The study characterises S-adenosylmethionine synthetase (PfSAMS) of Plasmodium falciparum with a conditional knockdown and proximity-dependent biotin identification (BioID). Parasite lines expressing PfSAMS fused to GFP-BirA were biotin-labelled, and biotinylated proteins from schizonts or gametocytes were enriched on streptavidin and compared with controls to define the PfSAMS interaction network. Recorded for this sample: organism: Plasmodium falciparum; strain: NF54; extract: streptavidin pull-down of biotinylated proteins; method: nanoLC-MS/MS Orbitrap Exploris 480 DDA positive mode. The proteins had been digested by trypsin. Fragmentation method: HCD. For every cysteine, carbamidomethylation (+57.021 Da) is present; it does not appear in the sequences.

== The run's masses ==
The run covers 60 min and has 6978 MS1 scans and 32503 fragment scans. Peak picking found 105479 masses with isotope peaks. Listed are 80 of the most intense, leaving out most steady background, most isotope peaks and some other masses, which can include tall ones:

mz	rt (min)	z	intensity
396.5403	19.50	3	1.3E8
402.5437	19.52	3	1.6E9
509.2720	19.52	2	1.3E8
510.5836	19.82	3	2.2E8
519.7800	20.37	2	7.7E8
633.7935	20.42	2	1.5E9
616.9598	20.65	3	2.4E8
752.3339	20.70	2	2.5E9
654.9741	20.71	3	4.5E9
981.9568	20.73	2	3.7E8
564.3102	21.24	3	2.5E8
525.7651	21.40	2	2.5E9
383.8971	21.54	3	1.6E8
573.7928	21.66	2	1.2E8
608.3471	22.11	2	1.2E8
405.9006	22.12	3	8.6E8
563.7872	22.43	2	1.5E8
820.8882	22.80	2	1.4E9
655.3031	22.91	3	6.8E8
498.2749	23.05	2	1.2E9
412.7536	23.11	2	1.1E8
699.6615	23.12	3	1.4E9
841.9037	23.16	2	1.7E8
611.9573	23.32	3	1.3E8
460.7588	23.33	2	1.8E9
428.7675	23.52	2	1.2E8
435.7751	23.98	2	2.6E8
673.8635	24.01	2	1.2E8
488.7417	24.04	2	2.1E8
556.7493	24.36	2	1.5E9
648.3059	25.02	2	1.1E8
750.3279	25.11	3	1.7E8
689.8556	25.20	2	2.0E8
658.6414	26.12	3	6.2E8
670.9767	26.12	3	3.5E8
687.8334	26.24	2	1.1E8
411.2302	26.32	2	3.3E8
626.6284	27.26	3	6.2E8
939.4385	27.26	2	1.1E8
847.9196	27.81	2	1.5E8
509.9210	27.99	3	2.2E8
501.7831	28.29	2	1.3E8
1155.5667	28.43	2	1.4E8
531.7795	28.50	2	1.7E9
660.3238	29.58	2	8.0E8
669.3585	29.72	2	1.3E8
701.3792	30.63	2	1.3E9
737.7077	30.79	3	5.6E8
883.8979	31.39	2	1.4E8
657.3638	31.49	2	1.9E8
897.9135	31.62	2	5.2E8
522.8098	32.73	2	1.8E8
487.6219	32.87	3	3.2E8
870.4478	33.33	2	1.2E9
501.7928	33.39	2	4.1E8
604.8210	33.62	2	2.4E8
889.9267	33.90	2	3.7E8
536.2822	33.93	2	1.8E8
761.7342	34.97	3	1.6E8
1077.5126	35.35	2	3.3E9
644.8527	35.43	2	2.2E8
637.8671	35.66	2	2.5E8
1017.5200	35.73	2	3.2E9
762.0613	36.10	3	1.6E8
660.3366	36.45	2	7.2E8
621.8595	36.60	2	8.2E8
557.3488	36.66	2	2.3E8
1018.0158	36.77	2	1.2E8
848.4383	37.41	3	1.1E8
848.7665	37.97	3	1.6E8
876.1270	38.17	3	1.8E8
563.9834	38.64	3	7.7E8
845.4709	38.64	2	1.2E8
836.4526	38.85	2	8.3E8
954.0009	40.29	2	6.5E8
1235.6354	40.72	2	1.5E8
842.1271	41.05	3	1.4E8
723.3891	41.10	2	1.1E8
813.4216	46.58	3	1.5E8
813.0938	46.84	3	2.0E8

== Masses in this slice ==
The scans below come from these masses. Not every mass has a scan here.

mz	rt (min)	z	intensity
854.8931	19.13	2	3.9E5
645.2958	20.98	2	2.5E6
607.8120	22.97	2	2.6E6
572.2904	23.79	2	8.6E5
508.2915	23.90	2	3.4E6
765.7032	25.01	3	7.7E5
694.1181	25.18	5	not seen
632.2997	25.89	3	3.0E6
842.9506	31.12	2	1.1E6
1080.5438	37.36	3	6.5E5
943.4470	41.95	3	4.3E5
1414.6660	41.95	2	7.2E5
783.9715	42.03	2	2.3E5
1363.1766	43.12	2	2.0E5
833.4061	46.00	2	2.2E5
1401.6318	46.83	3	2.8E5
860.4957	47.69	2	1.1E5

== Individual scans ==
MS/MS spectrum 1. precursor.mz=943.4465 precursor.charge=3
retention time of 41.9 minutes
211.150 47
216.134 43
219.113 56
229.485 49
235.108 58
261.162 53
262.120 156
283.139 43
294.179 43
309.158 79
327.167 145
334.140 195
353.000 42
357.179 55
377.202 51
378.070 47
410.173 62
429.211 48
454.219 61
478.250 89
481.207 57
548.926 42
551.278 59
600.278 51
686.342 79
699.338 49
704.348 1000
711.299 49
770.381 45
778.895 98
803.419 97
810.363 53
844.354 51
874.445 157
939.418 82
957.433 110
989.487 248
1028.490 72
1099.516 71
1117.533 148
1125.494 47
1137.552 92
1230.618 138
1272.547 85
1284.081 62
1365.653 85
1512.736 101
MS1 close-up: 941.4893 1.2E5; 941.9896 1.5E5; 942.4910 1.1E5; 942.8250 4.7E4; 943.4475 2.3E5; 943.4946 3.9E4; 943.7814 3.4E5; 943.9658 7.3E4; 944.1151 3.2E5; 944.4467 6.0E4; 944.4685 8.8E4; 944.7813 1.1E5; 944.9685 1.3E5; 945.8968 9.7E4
Sequence: AFDFFTDLADEPTQLQDAVPETTEK
Posterior probability: 99%
What each peak is: 219.11: b2, 309.16: internal PTQ-H2O, 327.17: internal PTQ, 334.14: b3, 357.18: internal LQD, 377.20: y3, 410.17: internal FDF, 429.21: y8-NH3++, 478.25: y4, 481.21: b4, 686.34: y6-H2O, 704.35: y6, 770.38: y14-NH3++, 778.90: y14++, 803.42: y7, 844.35: b7, 874.45: y8, 939.42: b8-H2O, 957.43: b8, 989.49: y9, 1028.49: b9, 1099.52: y10-H2O, 1117.53: y10, 1125.49: b10-H2O, 1230.62: y11, 1272.55: b11

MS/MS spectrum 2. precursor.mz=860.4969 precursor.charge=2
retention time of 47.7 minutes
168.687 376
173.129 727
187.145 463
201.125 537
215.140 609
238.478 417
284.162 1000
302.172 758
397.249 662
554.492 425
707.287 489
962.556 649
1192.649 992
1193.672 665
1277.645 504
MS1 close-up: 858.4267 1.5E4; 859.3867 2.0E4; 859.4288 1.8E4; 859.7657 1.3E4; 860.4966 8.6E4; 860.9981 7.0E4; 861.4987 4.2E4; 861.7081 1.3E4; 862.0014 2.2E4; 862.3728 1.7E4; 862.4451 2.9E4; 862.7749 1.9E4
Sequence: SLTLLTEFDDVILIK
Posterior probability: 90%
What each peak is: 173.13: a2, 187.15: internal LT-CO, 201.13: b2, 215.14: internal LT, 284.16: b3-H2O, 302.17: b3, 397.25: b4-H2O, 962.56: y8, 1192.65: y10

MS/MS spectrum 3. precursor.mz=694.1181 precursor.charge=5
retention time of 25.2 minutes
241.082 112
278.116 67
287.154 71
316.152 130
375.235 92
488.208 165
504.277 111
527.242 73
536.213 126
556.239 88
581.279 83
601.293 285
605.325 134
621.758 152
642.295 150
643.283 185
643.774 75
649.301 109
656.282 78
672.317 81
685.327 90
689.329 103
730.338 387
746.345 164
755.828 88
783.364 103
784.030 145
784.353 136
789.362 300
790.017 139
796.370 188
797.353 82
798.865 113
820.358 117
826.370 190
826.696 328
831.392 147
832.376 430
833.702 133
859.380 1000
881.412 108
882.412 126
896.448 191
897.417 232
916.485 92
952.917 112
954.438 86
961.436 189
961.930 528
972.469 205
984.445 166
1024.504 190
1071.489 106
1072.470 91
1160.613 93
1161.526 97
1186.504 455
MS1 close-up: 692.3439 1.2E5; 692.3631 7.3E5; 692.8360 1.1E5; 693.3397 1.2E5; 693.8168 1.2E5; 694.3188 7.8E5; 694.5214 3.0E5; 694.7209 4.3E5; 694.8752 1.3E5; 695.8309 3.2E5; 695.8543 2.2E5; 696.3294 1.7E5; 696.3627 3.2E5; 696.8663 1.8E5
Sequence: DRDTLEEIEEGEKPTESMESHQYQTEVTR
Posterior probability: 99%
What each peak is: 375.24: y3, 488.21: b4, 504.28: y4, 581.28: y9++, 601.29: b5, 605.33: y5, 689.33: y11++, 730.34: b6, 746.35: y19+++, 789.36: y20+++, 832.38: y21+++, 859.38: b7, 896.45: y7, 952.92: y16-H2O++, 961.93: y16++, 972.47: b8, 1024.50: y8

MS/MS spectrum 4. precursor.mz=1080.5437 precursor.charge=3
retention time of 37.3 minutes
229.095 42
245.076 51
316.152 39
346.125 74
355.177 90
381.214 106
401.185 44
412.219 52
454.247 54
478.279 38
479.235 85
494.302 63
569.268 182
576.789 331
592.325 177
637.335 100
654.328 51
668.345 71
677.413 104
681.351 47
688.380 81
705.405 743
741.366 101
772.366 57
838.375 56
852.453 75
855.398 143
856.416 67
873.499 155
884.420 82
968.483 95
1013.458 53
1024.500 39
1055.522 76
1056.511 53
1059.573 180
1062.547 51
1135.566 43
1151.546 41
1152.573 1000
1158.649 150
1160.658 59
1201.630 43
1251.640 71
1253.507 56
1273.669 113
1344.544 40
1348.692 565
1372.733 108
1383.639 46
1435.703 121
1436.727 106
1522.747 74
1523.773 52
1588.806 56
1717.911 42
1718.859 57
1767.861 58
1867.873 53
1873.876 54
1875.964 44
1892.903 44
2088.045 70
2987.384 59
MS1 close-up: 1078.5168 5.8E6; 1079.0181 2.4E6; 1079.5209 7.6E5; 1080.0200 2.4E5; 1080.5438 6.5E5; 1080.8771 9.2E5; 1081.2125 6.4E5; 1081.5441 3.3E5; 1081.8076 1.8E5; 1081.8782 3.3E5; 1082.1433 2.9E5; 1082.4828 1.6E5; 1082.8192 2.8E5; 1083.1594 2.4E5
Sequence: ILHNNIPAWVDVTDESSPVPSLNSCIYAK
Posterior probability: 99%
What each peak is: 229.10: internal NN, 245.08: internal DE, 316.15: internal DVT, 346.13: internal TDE, 355.18: internal PAW, 381.21: y3, 401.19: internal WVD, 412.22: internal PSLN, 454.25: internal PAWV, 478.28: b4, 479.24: internal LHNN, 494.30: y4, 569.27: internal PAWVD, 576.79: y10++, 592.33: b5, 637.34: b11++, 654.33: y5, 668.35: internal PAWVDV, 677.41: a6, 688.38: b6-NH3, 705.41: b6, 741.37: y6, 838.38: y7-NH3, 855.40: y7, 873.50: b8, 968.48: y8, 1055.52: y9, 1059.57: b9, 1135.57: y10-NH3, 1152.57: y10, 1158.65: b10, 1251.64: y11, 1273.67: b11, 1348.69: y12, 1372.73: b12, 1435.70: y13, 1522.75: y14, 1588.81: b14, 1867.87: y17, 1873.88: b17-H2O, 2088.05: b19

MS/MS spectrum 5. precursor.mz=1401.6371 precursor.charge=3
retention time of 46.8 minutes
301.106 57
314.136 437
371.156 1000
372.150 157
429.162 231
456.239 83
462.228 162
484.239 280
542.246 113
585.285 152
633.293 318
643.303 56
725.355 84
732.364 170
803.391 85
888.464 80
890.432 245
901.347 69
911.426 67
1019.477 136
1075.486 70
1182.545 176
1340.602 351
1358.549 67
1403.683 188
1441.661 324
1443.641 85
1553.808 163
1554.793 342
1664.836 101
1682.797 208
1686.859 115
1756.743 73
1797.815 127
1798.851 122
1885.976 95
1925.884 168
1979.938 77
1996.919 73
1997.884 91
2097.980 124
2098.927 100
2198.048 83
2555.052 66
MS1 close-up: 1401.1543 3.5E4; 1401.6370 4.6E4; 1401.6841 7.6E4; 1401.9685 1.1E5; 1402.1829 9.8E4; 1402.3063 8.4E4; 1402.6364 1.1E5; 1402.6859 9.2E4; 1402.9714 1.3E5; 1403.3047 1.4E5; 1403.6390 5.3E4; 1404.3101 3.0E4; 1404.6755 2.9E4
Sequence: none found

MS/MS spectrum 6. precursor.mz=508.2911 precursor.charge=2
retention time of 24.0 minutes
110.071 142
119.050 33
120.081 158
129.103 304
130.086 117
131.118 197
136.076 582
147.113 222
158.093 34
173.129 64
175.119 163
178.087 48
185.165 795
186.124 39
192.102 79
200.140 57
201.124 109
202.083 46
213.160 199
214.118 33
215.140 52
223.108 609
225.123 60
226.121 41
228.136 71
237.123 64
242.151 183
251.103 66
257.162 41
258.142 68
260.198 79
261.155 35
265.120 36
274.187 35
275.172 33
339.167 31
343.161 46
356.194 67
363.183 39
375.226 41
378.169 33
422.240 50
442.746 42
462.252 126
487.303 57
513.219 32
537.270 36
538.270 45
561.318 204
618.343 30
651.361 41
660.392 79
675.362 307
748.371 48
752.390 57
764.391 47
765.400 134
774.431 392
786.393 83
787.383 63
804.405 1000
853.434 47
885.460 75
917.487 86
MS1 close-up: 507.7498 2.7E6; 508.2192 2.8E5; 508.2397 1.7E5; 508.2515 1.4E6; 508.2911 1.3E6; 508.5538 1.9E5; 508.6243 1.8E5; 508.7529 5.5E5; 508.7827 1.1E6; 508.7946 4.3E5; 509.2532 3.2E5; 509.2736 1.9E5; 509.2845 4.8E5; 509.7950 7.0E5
Sequence: LQNVVVMGR
Posterior probability: 99%
What each peak is: 158.09: y1-NH3, 175.12: y1, 225.12: b2-NH3, 242.15: b2, 339.17: b3-NH3, 356.19: b3, 363.18: y3, 462.25: y4, 561.32: y5, 660.39: y6, 774.43: y7, 885.46: y8-NH3

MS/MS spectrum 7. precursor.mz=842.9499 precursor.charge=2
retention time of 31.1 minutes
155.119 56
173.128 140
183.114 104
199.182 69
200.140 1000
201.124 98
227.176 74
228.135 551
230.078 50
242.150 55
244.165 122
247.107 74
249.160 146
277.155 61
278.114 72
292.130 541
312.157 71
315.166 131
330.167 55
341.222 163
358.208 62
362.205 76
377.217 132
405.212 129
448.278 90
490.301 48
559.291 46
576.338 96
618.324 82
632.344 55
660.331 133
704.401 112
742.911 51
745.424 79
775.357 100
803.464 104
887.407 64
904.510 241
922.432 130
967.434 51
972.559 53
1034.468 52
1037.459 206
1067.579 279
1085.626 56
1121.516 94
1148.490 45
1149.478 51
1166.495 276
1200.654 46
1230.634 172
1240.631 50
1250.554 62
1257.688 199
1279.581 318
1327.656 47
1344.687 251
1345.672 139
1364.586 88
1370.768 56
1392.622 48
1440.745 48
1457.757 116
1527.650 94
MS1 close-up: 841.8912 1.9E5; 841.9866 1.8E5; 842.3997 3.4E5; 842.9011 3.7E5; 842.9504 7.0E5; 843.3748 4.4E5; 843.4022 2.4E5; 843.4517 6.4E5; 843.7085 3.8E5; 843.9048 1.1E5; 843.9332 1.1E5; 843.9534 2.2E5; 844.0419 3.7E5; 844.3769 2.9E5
Sequence: NILNYYTVQQSTLK
Posterior probability: 99%
What each peak is: 173.13: internal TV-CO, 183.11: internal TV-H2O, 199.18: internal IL-CO, 200.14: a2, 201.12: internal TV, 227.18: internal IL, 228.14: b2, 278.11: internal NY, 341.22: b3, 448.28: y4, 576.34: y5, 618.32: b5, 704.40: y6, 803.46: y7, 904.51: y8, 1067.58: y9, 1230.63: y10, 1327.66: y11-NH3, 1344.69: y11, 1440.75: y12-NH3, 1457.76: y12

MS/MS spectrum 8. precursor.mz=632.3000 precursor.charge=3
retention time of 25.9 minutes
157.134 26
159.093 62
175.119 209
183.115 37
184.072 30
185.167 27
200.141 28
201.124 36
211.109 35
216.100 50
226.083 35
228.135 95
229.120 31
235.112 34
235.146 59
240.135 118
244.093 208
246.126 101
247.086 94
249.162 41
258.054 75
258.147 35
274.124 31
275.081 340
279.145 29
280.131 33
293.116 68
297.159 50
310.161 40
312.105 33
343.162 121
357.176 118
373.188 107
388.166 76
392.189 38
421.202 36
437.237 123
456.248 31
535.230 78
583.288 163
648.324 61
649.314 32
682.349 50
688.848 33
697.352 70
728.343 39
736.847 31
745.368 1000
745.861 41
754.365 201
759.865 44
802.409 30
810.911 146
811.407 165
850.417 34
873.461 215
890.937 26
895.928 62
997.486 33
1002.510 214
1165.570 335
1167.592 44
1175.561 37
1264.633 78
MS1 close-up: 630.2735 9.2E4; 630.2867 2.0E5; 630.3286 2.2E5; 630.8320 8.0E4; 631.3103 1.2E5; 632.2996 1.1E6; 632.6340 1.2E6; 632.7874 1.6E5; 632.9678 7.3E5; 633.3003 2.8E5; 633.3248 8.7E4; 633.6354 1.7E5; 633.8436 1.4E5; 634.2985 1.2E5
Sequence: NCLNEVYEKPLNMDR
Posterior probability: 99%
What each peak is: 175.12: y1, 200.14: internal LN-CO, 201.12: internal EV-CO, 211.11: internal EV-H2O, 216.10: internal NE-CO, 226.08: internal NE-H2O, 228.14: internal LN, 229.12: internal EV, 240.14: internal EK-H2O, 244.09: internal NE, 246.13: internal CL-CO, 247.09: a2, 258.05: b2-NH3, 258.15: internal EK, 274.12: internal CL, 275.08: b2, 293.12: internal YE, 343.16: internal NEV, 357.18: internal LNE, 373.19: y6++, 388.17: b3, 437.24: y7++, 456.25: internal LNEV, 535.23: y4, 583.29: y9++, 697.35: y11++, 728.34: y6-NH3, 745.37: y6, 745.86: y12-NH3++, 754.37: y12++, 810.91: y13++, 811.41: y13++ iso1, 873.46: y7, 1002.51: y8, 1165.57: y9, 1264.63: y10

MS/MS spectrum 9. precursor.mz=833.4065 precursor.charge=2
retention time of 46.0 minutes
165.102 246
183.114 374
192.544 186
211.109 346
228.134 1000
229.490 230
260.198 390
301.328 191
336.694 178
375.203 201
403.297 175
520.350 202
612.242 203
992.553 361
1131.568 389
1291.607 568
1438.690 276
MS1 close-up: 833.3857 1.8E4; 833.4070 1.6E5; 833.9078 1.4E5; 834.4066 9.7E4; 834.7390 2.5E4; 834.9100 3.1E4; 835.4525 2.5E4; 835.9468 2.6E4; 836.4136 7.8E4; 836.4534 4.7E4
Sequence: LNFCSDDFFFILK
Posterior probability: 90%
What each peak is: 211.11: b2-NH3, 228.13: b2, 260.20: y2, 375.20: b3, 520.35: y4, 1131.57: y9, 1291.61: y10

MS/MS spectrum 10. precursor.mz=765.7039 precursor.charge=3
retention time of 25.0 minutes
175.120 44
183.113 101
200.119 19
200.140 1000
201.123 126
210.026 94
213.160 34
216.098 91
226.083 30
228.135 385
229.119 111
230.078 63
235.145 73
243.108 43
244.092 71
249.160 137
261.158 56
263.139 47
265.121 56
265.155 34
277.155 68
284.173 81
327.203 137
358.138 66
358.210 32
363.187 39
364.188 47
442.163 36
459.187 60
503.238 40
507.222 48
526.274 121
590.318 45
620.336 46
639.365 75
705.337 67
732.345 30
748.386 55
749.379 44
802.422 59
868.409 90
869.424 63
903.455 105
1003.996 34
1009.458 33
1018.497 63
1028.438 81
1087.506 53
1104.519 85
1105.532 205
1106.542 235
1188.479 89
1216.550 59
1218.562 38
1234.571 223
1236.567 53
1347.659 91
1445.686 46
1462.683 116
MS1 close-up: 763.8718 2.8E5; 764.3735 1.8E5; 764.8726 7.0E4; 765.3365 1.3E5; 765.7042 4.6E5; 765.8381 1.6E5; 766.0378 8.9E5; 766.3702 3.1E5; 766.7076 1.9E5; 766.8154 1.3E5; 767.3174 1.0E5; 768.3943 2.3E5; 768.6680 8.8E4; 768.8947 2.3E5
Sequence: NIVYTNQDIESDTYINQHK
Posterior probability: 99%
What each peak is: 200.14: a2, 201.12: internal DI-CO, 213.16: internal IV, 216.10: internal TN, 228.14: b2, 229.12: internal DI, 235.15: internal VY-CO, 243.11: internal NQ, 244.09: internal QD, 249.16: internal YI-CO, 263.14: internal VY, 265.12: internal YT, 277.16: internal YI, 284.17: y2, 327.20: b3, 358.14: internal NQD, 364.19: internal VYT, 459.19: internal TNQD, 507.22: internal YTNQ, 526.27: y4, 639.37: y5, 802.42: y6, 1018.50: y8, 1105.53: y9, 1106.54: y9 iso1, 1234.57: y10, 1347.66: y11, 1462.68: y12

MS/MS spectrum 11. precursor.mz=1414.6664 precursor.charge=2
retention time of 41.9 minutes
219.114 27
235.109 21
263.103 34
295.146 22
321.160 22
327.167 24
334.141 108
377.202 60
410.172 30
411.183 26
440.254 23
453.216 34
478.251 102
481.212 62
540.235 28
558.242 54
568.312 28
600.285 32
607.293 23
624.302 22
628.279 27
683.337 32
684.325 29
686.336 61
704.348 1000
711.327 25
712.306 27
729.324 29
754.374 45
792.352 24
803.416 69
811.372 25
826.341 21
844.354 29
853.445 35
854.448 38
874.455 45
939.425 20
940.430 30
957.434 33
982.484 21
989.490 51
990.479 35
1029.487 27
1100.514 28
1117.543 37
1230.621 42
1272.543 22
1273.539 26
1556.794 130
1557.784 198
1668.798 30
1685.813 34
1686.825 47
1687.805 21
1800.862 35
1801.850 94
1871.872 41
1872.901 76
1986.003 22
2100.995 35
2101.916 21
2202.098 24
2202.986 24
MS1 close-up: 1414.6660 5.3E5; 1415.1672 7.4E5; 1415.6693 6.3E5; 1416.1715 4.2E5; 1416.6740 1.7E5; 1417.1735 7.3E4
Same neutral mass as scan 1, in a different charge state and at about the same time. Shared peaks include that scan's y3, y4, y6, y7, y8, y9, y10 and y11.
Sequence: AFDFFTDLADEPTQLQDAVPETTEK
Posterior probability: 99%
What each peak is: 219.11: b2, 235.11: internal FD-CO, 263.10: internal FD, 295.15: internal FF, 327.17: internal PTQ, 334.14: b3, 377.20: y3, 410.17: internal FDF, 440.25: internal PTQL, 453.22: a4, 478.25: y4, 481.21: b4, 558.24: internal PETTE, 568.31: internal PTQLQ, 600.29: a5, 607.29: y5, 628.28: b5, 683.34: internal PTQLQD, 686.34: y6-H2O, 704.35: y6, 711.33: b6-H2O, 729.32: b6, 803.42: y7, 826.34: b7-H2O, 844.35: b7, 874.46: y8, 939.43: b8-H2O, 957.43: b8, 989.49: y9, 1100.51: y10-NH3, 1117.54: y10, 1230.62: y11, 1272.54: b11, 1273.54: b11 iso1, 1556.79: y14, 1557.78: y14 iso1, 1668.80: y15-NH3, 1685.81: y15, 1686.83: y15 iso1, 1800.86: y16, 1871.87: y17

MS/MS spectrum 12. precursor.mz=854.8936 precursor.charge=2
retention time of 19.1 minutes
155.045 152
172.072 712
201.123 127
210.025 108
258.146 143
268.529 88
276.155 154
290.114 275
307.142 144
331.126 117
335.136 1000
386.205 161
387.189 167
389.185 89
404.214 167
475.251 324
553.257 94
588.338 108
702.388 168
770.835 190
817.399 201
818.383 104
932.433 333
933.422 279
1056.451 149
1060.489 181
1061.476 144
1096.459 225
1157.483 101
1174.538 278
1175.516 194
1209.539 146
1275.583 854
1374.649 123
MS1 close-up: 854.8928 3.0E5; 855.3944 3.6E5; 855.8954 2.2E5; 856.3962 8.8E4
Sequence: GNYVTNQDDNLAQEK
Posterior probability: 99%
What each peak is: 155.05: b2-NH3, 172.07: b2, 201.12: internal VT, 258.15: y2-H2O, 276.16: y2, 307.14: a3, 335.14: b3, 386.21: y3-H2O, 387.19: y3-NH3, 404.21: y3, 475.25: y4, 588.34: y5, 817.40: y7, 932.43: y8, 1060.49: y9, 1174.54: y10, 1275.58: y11, 1374.65: y12

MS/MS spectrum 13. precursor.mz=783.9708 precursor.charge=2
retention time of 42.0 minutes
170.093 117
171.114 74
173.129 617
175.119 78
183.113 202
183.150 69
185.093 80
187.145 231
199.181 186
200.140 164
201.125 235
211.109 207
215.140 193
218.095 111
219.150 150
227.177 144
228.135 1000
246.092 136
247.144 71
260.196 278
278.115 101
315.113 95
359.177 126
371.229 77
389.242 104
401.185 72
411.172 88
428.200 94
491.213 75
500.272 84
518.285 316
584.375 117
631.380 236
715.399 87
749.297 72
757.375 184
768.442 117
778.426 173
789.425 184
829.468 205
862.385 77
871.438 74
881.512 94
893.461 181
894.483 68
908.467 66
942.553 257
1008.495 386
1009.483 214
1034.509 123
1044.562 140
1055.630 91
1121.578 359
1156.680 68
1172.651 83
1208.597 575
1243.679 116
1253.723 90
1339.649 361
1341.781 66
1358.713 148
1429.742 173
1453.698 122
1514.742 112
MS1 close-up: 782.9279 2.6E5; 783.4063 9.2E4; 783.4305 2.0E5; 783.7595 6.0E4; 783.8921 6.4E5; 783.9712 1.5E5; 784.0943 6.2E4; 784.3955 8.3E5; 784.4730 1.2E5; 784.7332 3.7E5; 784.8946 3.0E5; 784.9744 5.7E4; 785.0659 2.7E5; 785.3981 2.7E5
Sequence: LISPTIINMPNILK
Posterior probability: 90%
What each peak is: 199.18: a2, 227.18: b2, 260.20: y2, 584.38: y5, 829.47: y7, 942.55: y8, 1055.63: y9, 1156.68: y10, 1253.72: y11
Probable second peptide in the scan: TVMGFSGELADAQYLHELLTR (3+), giving 175.12: y1, 201.13: b2, 631.38: y5, 768.44: y6, 1172.65: y9, 1243.68: y10, 1358.71: y11, 1429.74: y12

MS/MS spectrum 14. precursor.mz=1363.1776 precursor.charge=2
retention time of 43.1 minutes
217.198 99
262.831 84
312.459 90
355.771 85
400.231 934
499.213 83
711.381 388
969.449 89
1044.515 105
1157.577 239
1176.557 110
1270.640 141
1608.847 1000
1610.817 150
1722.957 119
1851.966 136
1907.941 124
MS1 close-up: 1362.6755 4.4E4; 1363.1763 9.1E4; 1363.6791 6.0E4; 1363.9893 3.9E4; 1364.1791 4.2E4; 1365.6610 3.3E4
Sequence: not identified

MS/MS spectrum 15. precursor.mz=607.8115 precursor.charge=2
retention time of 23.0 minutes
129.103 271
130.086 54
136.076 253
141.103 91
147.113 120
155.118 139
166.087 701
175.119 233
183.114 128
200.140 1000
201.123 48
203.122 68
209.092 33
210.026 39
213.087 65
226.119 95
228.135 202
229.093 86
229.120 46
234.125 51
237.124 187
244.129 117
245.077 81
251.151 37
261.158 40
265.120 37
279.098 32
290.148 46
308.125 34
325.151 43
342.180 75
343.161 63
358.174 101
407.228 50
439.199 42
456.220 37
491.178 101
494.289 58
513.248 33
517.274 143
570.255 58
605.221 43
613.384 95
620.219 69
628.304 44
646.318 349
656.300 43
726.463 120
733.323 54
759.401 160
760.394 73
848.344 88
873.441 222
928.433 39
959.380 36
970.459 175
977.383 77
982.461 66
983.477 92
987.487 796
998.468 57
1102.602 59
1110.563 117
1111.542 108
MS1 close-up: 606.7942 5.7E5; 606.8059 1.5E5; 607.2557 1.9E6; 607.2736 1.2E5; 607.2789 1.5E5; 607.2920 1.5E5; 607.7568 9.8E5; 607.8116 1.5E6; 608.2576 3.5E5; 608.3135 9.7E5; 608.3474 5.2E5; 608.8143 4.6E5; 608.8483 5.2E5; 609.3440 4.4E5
Sequence: NINNIENLDR
Posterior probability: 99%
What each peak is: 175.12: y1, 200.14: a2, 201.12: internal LD-CO, 228.14: b2, 229.09: internal NN, 229.12: internal LD, 290.15: y2, 325.15: b3-NH3, 342.18: b3, 343.16: internal NLD, 439.20: b4-NH3, 456.22: b4, 517.27: y4, 628.30: y5-H2O, 646.32: y5, 759.40: y6, 873.44: y7, 970.46: y8-NH3, 987.49: y8
Probable second peptide in the scan: DKNPDYDEAF (2+), giving 166.09: y1, 237.12: y2, 244.13: b2, 358.17: b3, 570.26: b5, 848.34: b7, 977.38: b8

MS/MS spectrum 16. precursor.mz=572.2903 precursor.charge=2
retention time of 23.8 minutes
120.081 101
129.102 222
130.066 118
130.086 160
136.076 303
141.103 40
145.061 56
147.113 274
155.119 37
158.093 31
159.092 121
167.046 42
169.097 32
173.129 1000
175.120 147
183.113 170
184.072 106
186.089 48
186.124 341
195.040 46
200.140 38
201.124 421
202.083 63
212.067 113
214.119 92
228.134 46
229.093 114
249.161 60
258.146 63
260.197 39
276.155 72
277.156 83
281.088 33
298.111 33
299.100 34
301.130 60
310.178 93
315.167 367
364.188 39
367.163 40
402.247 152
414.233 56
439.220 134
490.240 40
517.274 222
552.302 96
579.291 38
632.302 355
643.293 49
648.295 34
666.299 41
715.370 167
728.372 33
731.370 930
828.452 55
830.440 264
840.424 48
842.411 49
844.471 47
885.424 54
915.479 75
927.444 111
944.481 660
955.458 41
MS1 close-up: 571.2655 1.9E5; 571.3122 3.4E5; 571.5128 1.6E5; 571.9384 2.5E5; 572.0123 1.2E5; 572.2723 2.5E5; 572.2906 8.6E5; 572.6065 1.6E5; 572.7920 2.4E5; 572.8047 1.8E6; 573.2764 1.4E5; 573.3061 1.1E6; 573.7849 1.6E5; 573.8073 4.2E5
Sequence: NNSLYLYEK
Posterior probability: 99%
What each peak is: 129.10: y1-H2O, 130.09: y1-NH3, 136.08: immonium Y, 147.11: y1, 212.07: b2-NH3, 229.09: b2, 258.15: y2-H2O, 276.16: y2, 298.11: b3-H2O, 299.10: b3-NH3, 439.22: y3, 552.30: y4, 715.37: y5, 828.45: y6, 915.48: y7

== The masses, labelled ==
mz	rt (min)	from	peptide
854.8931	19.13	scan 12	GNYVTNQDDNLAQEK
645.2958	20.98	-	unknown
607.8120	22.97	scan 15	NINNIENLDR
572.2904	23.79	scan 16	NNSLYLYEK
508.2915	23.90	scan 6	LQNVVVMGR
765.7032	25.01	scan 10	NIVYTNQDIESDTYINQHK
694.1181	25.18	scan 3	DRDTLEEIEEGEKPTESMESHQYQTEVTR
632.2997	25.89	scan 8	NCLNEVYEKPLNMDR
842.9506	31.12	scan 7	NILNYYTVQQSTLK
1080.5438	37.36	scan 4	ILHNNIPAWVDVTDESSPVPSLNSCIYAK
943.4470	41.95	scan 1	AFDFFTDLADEPTQLQDAVPETTEK
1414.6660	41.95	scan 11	AFDFFTDLADEPTQLQDAVPETTEK
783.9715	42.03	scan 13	LISPTIINMPNILK
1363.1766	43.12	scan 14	unknown
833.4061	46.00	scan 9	LNFCSDDFFFILK
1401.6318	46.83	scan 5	unknown
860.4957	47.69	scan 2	SLTLLTEFDDVILIK